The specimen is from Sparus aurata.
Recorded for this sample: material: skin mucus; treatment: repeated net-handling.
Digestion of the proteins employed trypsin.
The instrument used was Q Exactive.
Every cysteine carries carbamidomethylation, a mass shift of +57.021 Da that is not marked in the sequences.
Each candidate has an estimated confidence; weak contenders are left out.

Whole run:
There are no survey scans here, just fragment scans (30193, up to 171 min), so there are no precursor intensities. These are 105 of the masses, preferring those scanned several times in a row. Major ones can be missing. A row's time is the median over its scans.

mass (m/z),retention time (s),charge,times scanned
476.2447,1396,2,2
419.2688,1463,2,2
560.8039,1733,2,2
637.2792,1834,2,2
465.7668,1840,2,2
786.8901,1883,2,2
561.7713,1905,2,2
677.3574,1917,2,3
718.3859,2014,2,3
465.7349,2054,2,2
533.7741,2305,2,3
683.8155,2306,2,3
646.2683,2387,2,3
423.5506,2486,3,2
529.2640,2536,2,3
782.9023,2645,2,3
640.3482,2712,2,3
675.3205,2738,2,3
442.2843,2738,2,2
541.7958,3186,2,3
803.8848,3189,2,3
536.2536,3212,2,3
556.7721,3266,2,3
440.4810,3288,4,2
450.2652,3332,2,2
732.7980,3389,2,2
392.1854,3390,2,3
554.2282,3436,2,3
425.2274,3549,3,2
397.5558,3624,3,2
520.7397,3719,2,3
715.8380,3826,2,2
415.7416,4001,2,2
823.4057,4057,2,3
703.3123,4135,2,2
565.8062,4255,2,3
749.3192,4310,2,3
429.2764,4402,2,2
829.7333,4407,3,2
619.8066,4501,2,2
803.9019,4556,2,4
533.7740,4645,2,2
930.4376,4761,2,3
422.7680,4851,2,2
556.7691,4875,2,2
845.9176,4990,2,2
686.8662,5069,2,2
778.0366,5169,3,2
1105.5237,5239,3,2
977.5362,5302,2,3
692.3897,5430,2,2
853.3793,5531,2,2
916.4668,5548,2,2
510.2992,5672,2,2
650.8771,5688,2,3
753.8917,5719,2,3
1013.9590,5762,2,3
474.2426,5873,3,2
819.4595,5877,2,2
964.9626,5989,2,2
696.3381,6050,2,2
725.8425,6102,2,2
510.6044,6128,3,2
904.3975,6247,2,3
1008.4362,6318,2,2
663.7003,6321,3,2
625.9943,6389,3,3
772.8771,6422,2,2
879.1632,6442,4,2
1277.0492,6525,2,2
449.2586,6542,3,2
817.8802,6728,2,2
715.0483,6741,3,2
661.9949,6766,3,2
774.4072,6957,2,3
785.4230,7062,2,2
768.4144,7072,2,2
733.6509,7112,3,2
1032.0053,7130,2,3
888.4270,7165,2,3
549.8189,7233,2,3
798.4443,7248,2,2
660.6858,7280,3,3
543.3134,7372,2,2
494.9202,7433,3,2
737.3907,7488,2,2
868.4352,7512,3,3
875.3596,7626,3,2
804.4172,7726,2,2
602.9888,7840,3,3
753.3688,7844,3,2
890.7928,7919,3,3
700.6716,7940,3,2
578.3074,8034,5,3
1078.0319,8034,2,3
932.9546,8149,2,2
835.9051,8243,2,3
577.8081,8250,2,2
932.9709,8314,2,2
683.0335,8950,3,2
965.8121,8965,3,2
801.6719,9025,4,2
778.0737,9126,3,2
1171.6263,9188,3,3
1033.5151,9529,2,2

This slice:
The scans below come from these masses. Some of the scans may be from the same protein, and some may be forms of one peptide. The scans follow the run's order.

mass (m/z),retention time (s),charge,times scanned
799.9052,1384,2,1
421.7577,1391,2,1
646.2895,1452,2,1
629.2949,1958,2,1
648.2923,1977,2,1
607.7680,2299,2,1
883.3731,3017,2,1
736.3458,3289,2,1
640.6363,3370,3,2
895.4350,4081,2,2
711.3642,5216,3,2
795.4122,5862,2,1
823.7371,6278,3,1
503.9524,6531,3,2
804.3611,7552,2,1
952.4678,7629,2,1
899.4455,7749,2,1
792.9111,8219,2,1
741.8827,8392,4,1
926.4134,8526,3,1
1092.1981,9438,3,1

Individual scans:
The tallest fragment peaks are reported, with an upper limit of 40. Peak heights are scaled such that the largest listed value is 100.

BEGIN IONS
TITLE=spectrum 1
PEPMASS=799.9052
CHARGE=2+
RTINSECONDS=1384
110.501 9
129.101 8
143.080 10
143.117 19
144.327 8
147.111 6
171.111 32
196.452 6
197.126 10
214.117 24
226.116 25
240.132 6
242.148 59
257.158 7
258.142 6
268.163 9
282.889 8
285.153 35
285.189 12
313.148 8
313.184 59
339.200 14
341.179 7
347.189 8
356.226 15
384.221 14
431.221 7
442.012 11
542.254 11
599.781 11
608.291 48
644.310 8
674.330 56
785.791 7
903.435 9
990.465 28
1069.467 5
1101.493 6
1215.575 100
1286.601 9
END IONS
Top candidate: AVAAAPQSTQPTEAEK - high
From: Alpha-type protein kinase domain-containing protein (alpk1, A0A671U1T3)
Fragment assignments: 129.101 = y1-H2O, 143.080 = int(AA), 143.117 = a2, 147.111 = y1, 171.111 = b2, 214.117 = int(AAA), 226.116 = int(PQ), 240.132 = int(AAP), 242.148 = b3, 258.142 = y2-H2O, 285.189 = a4, 313.148 = int(PQS), 313.184 = b4, 347.189 = y3, 356.226 = a5, 384.221 = b5, 542.254 = int(PQSTQ), 599.781 = y11-NH3^2, 608.291 = y11^2, 674.330 = y6, 903.435 = y8, 990.465 = y9, 1101.493 = y10-NH3, 1215.575 = y11, 1286.601 = y12

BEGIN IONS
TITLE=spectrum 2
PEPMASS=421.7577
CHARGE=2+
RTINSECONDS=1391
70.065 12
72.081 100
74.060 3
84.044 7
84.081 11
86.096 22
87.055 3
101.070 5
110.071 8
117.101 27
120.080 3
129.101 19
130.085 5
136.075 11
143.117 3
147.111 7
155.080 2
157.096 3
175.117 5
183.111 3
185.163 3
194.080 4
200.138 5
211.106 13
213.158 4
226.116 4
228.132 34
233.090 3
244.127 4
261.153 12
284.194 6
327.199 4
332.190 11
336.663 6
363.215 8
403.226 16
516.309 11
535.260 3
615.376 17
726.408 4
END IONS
Top candidate: VQVIAANK - high
From: 60S ribosomal protein L18a (RPL18A, A0A671WMB1)
Fragment assignments: 72.081 = V immonium, 84.044 = Q-NH3 immonium, 84.081 = K-NH3 immonium, 86.096 = L/I immonium, 87.055 = N immonium, 101.070 = Q immonium, 129.101 = y1-H2O, 130.085 = y1-NH3, 147.111 = y1, 185.163 = int(VI-CO), 200.138 = a2, 211.106 = b2-NH3, 213.158 = int(VI), 228.132 = b2, 244.127 = y2-NH3, 261.153 = y2, 284.194 = int(VIA), 327.199 = b3, 332.190 = y3, 403.226 = y4, 516.309 = y5, 615.376 = y6, 726.408 = y7-NH3

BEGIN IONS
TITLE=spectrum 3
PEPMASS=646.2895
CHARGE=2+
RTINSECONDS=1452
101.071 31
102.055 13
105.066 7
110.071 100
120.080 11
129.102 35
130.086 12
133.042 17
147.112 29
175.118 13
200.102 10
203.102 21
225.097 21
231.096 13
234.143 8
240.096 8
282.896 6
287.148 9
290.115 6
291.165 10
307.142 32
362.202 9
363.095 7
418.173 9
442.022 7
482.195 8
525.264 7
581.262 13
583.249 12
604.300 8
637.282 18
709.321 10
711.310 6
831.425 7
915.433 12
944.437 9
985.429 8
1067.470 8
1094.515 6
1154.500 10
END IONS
Top candidate: HSEQVQFECK - high
From: Sushi domain-containing protein (A0A671VP38)
Fragment assignments: 101.071 = Q immonium, 102.055 = E immonium, 110.071 = H immonium, 120.080 = F immonium, 129.102 = y1-H2O, 130.086 = y1-NH3, 133.042 = C(cam) immonium, 147.112 = y1, 225.097 = b2, 290.115 = y2-NH3, 307.142 = y2, 418.173 = y3-H2O, 482.195 = b4, 581.262 = b5, 583.249 = y4, 637.282 = parent-H2O^2, 709.321 = b6, 711.310 = y5, 985.429 = b8, 1067.470 = y8, 1154.500 = y9

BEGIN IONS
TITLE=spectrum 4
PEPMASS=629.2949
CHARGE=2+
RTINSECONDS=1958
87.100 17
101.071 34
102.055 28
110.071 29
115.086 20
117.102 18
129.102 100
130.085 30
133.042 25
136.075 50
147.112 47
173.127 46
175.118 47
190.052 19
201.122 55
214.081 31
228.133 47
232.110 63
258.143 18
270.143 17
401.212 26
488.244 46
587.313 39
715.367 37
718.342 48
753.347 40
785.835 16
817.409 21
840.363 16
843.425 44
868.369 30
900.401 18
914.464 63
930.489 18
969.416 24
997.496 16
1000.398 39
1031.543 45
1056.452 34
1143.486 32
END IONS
Top candidate: LSSTDSNEFTR selected as M+1 - high
From: Ribosomal RNA processing 12 homolog (RRP12, A0A671YEZ1)
Fragment assignments: 102.055 = E immonium, 173.127 = a2, 175.118 = y1, 201.122 = b2, 270.143 = b3-H2O, 753.347 = y6, 868.369 = y7, 969.416 = y8, 1056.452 = y9, 1143.486 = y10

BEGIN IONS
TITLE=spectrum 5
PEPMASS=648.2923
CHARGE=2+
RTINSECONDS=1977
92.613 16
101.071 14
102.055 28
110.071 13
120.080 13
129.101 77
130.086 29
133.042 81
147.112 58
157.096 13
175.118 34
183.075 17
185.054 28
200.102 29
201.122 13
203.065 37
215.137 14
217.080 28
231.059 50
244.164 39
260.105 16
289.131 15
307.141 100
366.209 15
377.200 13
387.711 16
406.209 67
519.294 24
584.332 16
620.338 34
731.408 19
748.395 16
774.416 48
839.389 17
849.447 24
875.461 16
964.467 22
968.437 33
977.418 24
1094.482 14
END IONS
Top candidate: DDTDTQTIVCK - high
From: ATP-binding cassette sub-family E member 1 (ABCE1, A0A671TQV9)
Fragment assignments: 101.071 = Q immonium, 129.101 = y1-H2O, 130.086 = y1-NH3, 133.042 = C(cam) immonium, 147.112 = y1, 203.065 = a2, 231.059 = b2, 289.131 = y2-H2O, 307.141 = y2, 406.209 = y3, 519.294 = y4, 620.338 = y5, 748.395 = y6, 849.447 = y7, 964.467 = y8

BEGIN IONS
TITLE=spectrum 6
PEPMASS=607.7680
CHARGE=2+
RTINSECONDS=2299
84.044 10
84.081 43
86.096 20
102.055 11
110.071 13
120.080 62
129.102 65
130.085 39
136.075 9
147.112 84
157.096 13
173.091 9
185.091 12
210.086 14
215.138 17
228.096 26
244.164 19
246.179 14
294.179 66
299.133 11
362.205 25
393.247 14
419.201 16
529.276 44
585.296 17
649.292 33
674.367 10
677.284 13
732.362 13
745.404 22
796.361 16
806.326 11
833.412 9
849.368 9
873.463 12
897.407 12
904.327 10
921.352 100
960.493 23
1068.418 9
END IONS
Top candidate: RFDEEEDFK - high
From: Arginine--tRNA ligase, cytoplasmic (RARS1, A0A671U902)
Fragment assignments: 84.044 = E-H2O immonium, 84.081 = K-NH3 immonium, 102.055 = E immonium, 120.080 = F immonium, 129.102 = y1-H2O, 130.085 = y1-NH3, 147.112 = y1, 294.179 = y2, 419.201 = b3, 649.292 = a5, 677.284 = b5, 806.326 = b6, 904.327 = b7-NH3, 921.352 = b7, 1068.418 = b8
Likely co-fragmented peptide: TGPSQADVEAIK, 2+, precursor 608.31. Ions: 674.367 = y6, 745.404 = y7, 873.463 = y8, 960.493 = y9

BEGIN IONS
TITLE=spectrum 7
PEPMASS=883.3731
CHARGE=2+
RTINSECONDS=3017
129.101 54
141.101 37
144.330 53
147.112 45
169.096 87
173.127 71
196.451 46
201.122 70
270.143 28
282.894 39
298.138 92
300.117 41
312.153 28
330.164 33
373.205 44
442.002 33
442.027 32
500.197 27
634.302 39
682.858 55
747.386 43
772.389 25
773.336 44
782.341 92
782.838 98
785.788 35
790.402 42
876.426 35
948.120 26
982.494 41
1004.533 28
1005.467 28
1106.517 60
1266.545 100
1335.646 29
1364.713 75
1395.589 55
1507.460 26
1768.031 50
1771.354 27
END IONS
Top candidate: SDPAECTEELEQTEK - high
From: Spondin-1 (SPON1, A0A671UFC6)
Fragment assignments: 129.101 = y1-H2O, 147.112 = y1, 298.138 = int(PAE), 300.117 = b3, 500.197 = b5, 634.302 = y5, 747.386 = y6, 773.336 = y13-H2O^2, 782.341 = y13^2, 782.838 = y13^2 isotope, 876.426 = y7, 1005.467 = y8, 1106.517 = y9, 1266.545 = y10, 1395.589 = y11
Likely co-fragmented peptide: TVEAPATINSASLHPEK, 2+, precursor 882.96. Ions: 201.122 = b2, 330.164 = b3, 373.205 = y3, 982.494 = y9, 1364.713 = y13

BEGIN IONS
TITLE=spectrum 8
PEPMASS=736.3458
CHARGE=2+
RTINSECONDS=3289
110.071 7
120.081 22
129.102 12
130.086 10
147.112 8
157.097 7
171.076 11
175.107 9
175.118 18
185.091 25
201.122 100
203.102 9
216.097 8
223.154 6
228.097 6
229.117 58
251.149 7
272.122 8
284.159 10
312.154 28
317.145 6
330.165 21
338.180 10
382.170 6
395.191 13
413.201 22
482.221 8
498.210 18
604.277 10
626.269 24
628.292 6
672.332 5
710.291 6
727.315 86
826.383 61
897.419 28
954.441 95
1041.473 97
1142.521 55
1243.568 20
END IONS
Top candidate: DLTTSGAVTQCYR - high
From: 60S ribosomal protein L18a (RPL18A, A0A671WMB1)
Fragment assignments: 175.107 = int(TT-CO), 175.118 = y1, 185.091 = int(TT-H2O), 201.122 = a2, 203.102 = int(TT), 216.097 = int(SGA), 229.117 = b2, 312.154 = b3-H2O, 317.145 = int(TSGA), 330.165 = b3, 338.180 = y2, 413.201 = b4-H2O, 498.210 = y3, 626.269 = y4, 628.292 = b7-H2O, 710.291 = y5-NH3, 727.315 = y5, 826.383 = y6, 897.419 = y7, 954.441 = y8, 1041.473 = y9, 1142.521 = y10, 1243.568 = y11

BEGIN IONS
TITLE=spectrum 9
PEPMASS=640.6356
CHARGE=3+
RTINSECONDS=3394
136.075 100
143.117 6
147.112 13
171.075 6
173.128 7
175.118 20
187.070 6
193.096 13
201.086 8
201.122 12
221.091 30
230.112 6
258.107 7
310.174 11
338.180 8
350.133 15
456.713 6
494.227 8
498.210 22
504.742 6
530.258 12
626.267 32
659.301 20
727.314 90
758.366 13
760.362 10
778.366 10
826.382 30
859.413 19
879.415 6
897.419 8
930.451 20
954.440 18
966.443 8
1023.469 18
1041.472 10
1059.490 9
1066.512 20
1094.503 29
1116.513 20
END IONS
Compared with scan 8, this peptide measures about 448.21 Da heavier. Recurring here: that scan's y2, y3, y4, y5, y6, y7, y8 and y9. Shifted by that mass: scan 8's b3 to 778.366 (b6 here).
Top candidate: EYRDLTTSGAVTQCYR - high
From: 60S ribosomal protein L18a (RPL18A, A0A671WMB1)
Fragment assignments: 136.075 = Y immonium, 173.128 = int(VT-CO), 175.118 = y1, 201.122 = int(VT), 230.112 = int(TQ), 338.180 = y2, 498.210 = y3, 626.267 = y4, 727.314 = y5, 760.362 = b6-H2O, 778.366 = b6, 826.382 = y6, 879.415 = b7, 897.419 = y7, 954.440 = y8, 966.443 = b8, 1023.469 = b9, 1041.472 = y9, 1066.512 = a10, 1094.503 = b10

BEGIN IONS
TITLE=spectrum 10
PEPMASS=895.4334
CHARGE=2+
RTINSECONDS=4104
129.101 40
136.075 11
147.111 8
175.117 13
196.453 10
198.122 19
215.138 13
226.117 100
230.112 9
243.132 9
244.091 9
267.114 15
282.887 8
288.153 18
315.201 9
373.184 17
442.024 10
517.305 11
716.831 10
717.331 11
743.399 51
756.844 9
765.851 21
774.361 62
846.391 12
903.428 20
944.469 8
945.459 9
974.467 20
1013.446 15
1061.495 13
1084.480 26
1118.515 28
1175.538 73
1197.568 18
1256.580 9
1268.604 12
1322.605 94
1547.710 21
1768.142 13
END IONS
Top candidate: LEPQFGGSACPETIQR - high
From: Spondin-1 (SPON1, A0A671UFC6)
Fragment assignments: 175.117 = y1, 198.122 = int(PQ-CO), 215.138 = a2, 226.117 = int(PQ), 243.132 = b2, 373.184 = int(PQF), 517.305 = y4, 716.831 = y13-H2O^2, 717.331 = y13-H2O^2 isotope, 743.399 = y6, 765.851 = y14-NH3^2, 774.361 = y14^2, 903.428 = y7, 974.467 = y8, 1061.495 = y9, 1118.515 = y10, 1175.538 = y11, 1322.605 = y12, 1547.710 = y14

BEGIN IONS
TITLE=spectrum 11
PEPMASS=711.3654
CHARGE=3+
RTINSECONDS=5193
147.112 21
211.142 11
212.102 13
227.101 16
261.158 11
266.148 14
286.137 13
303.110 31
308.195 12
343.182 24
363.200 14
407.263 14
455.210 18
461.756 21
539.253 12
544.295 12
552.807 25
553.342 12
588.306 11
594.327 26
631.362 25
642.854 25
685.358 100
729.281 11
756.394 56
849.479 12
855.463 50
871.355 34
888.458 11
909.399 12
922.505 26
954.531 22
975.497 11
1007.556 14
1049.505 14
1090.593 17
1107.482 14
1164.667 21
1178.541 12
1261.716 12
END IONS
Top candidate: AACPELDNPPLVVAPNQQAK - fairly high
From: Arginine--tRNA ligase, cytoplasmic (RARS1, A0A671U902)
Fragment assignments: 147.112 = y1, 211.142 = int(PL), 212.102 = int(NP), 227.101 = int(PE), 303.110 = b3, 308.195 = int(PPL), 343.182 = y6^2, 407.263 = int(PPLV), 455.210 = int(PELD), 539.253 = int(PNQQA), 588.306 = y5, 631.362 = y12^2, 685.358 = y6, 756.394 = y7, 855.463 = y8, 871.355 = b8, 954.531 = y9, 1164.667 = y11, 1178.541 = b11, 1261.716 = y12

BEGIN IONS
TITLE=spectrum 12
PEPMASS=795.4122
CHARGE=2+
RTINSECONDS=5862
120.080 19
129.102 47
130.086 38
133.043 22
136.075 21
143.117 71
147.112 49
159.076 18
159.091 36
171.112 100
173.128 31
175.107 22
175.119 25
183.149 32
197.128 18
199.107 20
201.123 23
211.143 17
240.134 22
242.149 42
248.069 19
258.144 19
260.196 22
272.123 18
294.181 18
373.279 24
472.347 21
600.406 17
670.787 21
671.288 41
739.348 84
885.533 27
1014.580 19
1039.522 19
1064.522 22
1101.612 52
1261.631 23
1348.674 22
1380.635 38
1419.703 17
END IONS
Top candidate: AVASCSEDAVQVLLK - high
From: Ankyrin repeat domain 28 (ANKRD28, A0A671UT61)
Fragment assignments: 129.102 = y1-H2O, 130.086 = y1-NH3, 133.043 = C(cam) immonium, 143.117 = a2, 147.112 = y1, 159.076 = int(AS), 171.112 = b2, 240.134 = int(VAS-H2O), 242.149 = b3, 248.069 = int(SC), 258.144 = int(VAS), 260.196 = y2, 373.279 = y3, 472.347 = y4, 600.406 = y5, 885.533 = y8, 1014.580 = y9, 1101.612 = y10, 1261.631 = y11, 1348.674 = y12, 1419.703 = y13

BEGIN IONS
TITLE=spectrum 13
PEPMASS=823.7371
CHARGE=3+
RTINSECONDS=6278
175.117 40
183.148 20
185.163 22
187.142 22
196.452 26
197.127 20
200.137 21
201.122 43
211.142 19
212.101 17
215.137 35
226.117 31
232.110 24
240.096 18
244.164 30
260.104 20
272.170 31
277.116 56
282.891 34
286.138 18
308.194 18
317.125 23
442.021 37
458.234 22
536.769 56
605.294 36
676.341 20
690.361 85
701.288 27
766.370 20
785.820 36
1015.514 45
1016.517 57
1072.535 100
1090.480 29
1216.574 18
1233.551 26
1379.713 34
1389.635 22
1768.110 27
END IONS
Top candidate: FELPMGASEQPPLPQQTQNQTK - low
From: Cleavage and polyadenylation specificity factor subunit 4 (CPSF4, A0A671WES6), if the peptide is right
Fragment assignments: 260.104 = int(MGA), 277.116 = b2, 308.194 = int(PPL), 536.769 = y9^2, 690.361 = y12^2, 1072.535 = y9, 1090.480 = b10, 1379.713 = y12

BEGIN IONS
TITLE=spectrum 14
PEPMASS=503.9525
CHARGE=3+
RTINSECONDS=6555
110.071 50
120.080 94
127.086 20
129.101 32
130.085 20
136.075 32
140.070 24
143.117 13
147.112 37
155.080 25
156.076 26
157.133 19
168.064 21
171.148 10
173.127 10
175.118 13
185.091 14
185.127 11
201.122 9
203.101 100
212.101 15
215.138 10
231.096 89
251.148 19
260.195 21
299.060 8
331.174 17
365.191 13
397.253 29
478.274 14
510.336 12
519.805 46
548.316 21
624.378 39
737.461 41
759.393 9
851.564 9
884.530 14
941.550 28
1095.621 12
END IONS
Top candidate: TEIAGPGFINIHLK - high
From: Arginine--tRNA ligase, cytoplasmic (RARS1, A0A671U902)
Fragment assignments: 110.071 = H immonium, 120.080 = F immonium, 127.086 = int(GP-CO), 129.101 = y1-H2O, 130.085 = y1-NH3, 147.112 = y1, 155.080 = int(GP), 157.133 = int(IA-CO), 185.127 = int(IA), 203.101 = a2, 212.101 = int(GPG), 231.096 = b2, 251.148 = int(IH), 260.195 = y2, 365.191 = int(NIH), 397.253 = y3, 478.274 = int(INIH), 510.336 = y4, 519.805 = y9^2, 548.316 = y10^2, 624.378 = y5, 737.461 = y6, 884.530 = y7, 941.550 = y8, 1095.621 = y10

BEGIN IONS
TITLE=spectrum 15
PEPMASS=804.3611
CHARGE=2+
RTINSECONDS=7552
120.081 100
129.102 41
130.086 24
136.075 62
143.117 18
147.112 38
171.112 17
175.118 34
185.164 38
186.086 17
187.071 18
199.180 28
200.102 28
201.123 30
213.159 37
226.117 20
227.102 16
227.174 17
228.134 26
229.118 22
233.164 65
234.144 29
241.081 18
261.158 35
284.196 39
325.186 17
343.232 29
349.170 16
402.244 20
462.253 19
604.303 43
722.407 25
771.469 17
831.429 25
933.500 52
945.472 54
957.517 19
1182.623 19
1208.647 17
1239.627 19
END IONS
Top candidate: EGEEDDPLNFLDSK - fairly high
From: Ribosomal RNA processing 12 homolog (RRP12, A0A671YEZ1)
Fragment assignments: 120.081 = F immonium, 129.102 = y1-H2O, 130.086 = y1-NH3, 147.112 = y1, 187.071 = b2, 234.144 = y2, 325.186 = int(PLN), 349.170 = y3, 462.253 = y4, 933.500 = y8

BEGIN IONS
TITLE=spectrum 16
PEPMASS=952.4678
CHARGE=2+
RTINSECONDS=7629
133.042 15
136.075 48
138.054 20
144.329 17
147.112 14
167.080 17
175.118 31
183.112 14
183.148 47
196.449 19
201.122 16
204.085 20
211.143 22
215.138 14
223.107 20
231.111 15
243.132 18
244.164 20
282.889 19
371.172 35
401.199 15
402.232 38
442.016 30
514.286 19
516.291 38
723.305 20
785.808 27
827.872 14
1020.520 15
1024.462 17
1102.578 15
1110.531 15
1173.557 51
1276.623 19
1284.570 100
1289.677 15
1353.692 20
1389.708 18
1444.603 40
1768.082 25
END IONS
Top candidate: EFQQALDILDAEEPASK - low
From: Cell division cycle 16 homolog (S. cerevisiae) (CDC16, A0A671U809), if the peptide is right
Fragment assignments: 147.112 = y1, 402.232 = y4, 1173.557 = b10, 1353.692 = y13-H2O

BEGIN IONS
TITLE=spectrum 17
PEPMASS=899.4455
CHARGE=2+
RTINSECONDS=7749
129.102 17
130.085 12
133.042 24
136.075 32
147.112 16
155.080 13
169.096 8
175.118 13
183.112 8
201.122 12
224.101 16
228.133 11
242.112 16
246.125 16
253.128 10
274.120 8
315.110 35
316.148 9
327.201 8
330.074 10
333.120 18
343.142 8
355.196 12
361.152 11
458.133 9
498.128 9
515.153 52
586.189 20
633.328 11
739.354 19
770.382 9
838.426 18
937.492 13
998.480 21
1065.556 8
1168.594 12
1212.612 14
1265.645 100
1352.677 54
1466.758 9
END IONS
Top candidate: ATCISPGIVETEFAFR - fairly high
From: Dehydrogenase/reductase SDR family member 11 (DHRS11, A0A671YFM2)
Fragment assignments: 133.042 = C(cam) immonium, 155.080 = b2-H2O, 175.118 = y1, 224.101 = int(SPG-H2O), 242.112 = int(SPG), 315.110 = b3-H2O, 333.120 = b3, 343.142 = int(CIS-H2O), 355.196 = int(ISPG), 361.152 = int(CIS), 633.328 = y11^2, 770.382 = y6, 998.480 = y8, 1168.594 = y10, 1265.645 = y11, 1352.677 = y12

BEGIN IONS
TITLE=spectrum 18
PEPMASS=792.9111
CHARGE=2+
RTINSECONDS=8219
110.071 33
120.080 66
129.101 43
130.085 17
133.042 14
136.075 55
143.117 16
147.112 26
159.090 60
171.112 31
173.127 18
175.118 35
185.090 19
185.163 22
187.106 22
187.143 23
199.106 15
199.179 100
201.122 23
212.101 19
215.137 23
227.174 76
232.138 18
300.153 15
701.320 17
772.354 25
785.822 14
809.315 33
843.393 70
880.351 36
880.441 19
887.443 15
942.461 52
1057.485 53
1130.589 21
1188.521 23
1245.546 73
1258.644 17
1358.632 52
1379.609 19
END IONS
Top candidate: IIIGMDVAASEFYR - high
From: Beta-enolase (ENO3, A0A671TWN1)
Fragment assignments: 120.080 = F immonium, 136.075 = Y immonium, 143.117 = int(IG-CO), 171.112 = int(IG), 175.118 = y1, 199.179 = a2, 227.174 = b2, 701.320 = y5, 772.354 = y6, 843.393 = y7, 942.461 = y8, 1057.485 = y9, 1188.521 = y10, 1245.546 = y11, 1358.632 = y12

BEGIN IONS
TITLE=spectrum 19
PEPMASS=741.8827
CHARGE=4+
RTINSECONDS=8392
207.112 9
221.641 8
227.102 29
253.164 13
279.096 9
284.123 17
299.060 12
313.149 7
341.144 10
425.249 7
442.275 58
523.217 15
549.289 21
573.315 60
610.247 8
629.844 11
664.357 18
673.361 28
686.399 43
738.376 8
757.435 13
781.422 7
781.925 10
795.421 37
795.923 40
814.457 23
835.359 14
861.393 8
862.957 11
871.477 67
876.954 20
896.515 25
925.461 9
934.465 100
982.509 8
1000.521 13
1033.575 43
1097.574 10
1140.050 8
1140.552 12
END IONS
Top candidate: IRPLTSLDHPQSPFYDPEGGAIMPVAR - high
From: Spondin-1 (SPON1, A0A671UFC6)
Fragment assignments: 221.641 = y4^2, 227.102 = int(PE), 253.164 = b2-NH3, 279.096 = int(YD), 284.123 = int(PEG), 313.149 = int(PQS), 341.144 = int(PEGG), 425.249 = y4-NH3, 442.275 = y4, 523.217 = int(PFYD), 549.289 = y11^2, 573.315 = y5, 629.844 = b11^2, 664.357 = b12-H2O^2, 673.361 = b12^2, 686.399 = y6, 757.435 = y7, 795.421 = b14^2, 795.923 = b14^2 isotope, 814.457 = y8, 871.477 = y9, 876.954 = b15^2, 896.515 = b8, 925.461 = b16-H2O^2, 934.465 = b16^2, 982.509 = y10-H2O, 1000.521 = y10, 1033.575 = b9, 1097.574 = y11, 1140.050 = b21^2, 1140.552 = b21^2 isotope

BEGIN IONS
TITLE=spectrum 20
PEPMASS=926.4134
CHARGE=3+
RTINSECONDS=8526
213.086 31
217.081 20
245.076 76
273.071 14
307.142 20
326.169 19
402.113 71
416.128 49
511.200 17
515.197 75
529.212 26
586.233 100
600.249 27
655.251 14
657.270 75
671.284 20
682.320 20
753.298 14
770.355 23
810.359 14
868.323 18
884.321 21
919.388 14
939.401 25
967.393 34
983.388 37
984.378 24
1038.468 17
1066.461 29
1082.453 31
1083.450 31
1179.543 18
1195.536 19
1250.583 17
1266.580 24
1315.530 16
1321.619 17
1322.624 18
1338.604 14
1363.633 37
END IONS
Top candidate: APMVAVEEEDDEVPDLVENFDEASK - fairly high
From: a variant or close relative of Transcription factor BTF3 (BTF3, A0A671VZR6)
Fragment assignments: 682.320 = y12^2, 810.359 = y7, 939.401 = y8, 1038.468 = y9, 1266.580 = y11, 1315.530 = b12, 1363.633 = y12

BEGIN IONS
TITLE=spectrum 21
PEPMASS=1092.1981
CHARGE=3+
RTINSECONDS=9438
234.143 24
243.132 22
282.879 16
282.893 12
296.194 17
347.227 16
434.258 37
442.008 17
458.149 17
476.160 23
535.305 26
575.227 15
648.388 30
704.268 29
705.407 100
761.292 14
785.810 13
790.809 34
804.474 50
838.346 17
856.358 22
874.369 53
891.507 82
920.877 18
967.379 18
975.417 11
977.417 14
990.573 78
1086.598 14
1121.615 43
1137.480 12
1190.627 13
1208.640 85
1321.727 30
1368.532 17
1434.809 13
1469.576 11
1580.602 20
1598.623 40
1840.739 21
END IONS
Top candidate: SSDGEVEGLTDDYTELEILSMVSVGLTSLSK - high
From: a variant or close relative of Acidic leucine-rich nuclear phosphoprotein 32 family member (LOC115581770, A0A671V0R0)
Fragment assignments: 234.143 = y2, 243.132 = int(EL), 347.227 = y3, 434.258 = y4, 458.149 = b5-H2O, 476.160 = b5, 535.305 = y5, 575.227 = b6, 648.388 = y6, 704.268 = b7, 705.407 = y7, 761.292 = b8, 804.474 = y8, 856.358 = b9-H2O, 874.369 = b9, 891.507 = y9, 975.417 = b10, 990.573 = y10, 1121.615 = y11, 1190.627 = y12-H2O, 1208.640 = y12, 1321.727 = y13, 1368.532 = b13, 1434.809 = y14, 1469.576 = b14, 1580.602 = b15-H2O, 1598.623 = b15, 1840.739 = b17

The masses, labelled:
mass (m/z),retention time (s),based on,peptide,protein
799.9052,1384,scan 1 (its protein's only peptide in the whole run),AVAAAPQSTQPTEAEK,alpk1 (rests on one peptide)
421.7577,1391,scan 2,VQVIAANK,RPL18A
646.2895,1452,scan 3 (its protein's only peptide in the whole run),HSEQVQFECK,Sushi domain-containing protein (A0A671VP38) (rests on one peptide)
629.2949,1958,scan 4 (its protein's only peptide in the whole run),LSSTDSNEFTR selected as M+1,RRP12 (rests on one peptide)
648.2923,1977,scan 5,DDTDTQTIVCK,ABCE1
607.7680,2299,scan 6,RFDEEEDFK,RARS1
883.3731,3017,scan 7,SDPAECTEELEQTEK,SPON1
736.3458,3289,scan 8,DLTTSGAVTQCYR,RPL18A
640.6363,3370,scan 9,EYRDLTTSGAVTQCYR,RPL18A
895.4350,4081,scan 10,LEPQFGGSACPETIQR,SPON1
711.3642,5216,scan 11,AACPELDNPPLVVAPNQQAK,RARS1
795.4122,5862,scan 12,AVASCSEDAVQVLLK,ANKRD28
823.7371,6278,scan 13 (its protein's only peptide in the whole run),FELPMGASEQPPLPQQTQNQTK (uncertain),"CPSF4, if the peptide is right (rests on one peptide)"
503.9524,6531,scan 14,TEIAGPGFINIHLK,RARS1
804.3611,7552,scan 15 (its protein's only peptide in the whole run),EGEEDDPLNFLDSK,RRP12 (rests on one peptide)
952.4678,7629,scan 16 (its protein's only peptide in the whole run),EFQQALDILDAEEPASK (uncertain),"CDC16, if the peptide is right (rests on one peptide)"
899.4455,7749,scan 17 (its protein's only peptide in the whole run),ATCISPGIVETEFAFR,DHRS11 (rests on one peptide)
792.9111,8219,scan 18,IIIGMDVAASEFYR,ENO3
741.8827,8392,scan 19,IRPLTSLDHPQSPFYDPEGGAIMPVAR,SPON1
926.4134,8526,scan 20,APMVAVEEEDDEVPDLVENFDEASK,a variant or close relative of BTF3
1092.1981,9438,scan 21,SSDGEVEGLTDDYTELEILSMVSVGLTSLSK,a variant or close relative of Acidic leucine-rich nuclear phosphoprotein 32 family member (A0A671V0R0)

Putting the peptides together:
- Scans 2, 8 and 9: 3 peptides of 60S ribosomal protein L18a (RPL18A, A0A671WMB1). These scans cover residues 96-111 and 129-136 of its 176 residues.
- Scans 4 and 15: 2 peptides of Ribosomal RNA processing 12 homolog (RRP12, A0A671YEZ1). These scans cover residues 741-751 and 1107-1120 of its 1288 residues.
- Scans 6, 11 and 14: 3 peptides of Arginine--tRNA ligase, cytoplasmic (RARS1, A0A671U902). These scans cover residues 98-117, 162-175 and 287-295 of its 668 residues.
- Scans 7, 10 and 19: 3 peptides of Spondin-1 (SPON1, A0A671UFC6). These scans cover residues 372-398, 639-653 and 691-706 of its 812 residues.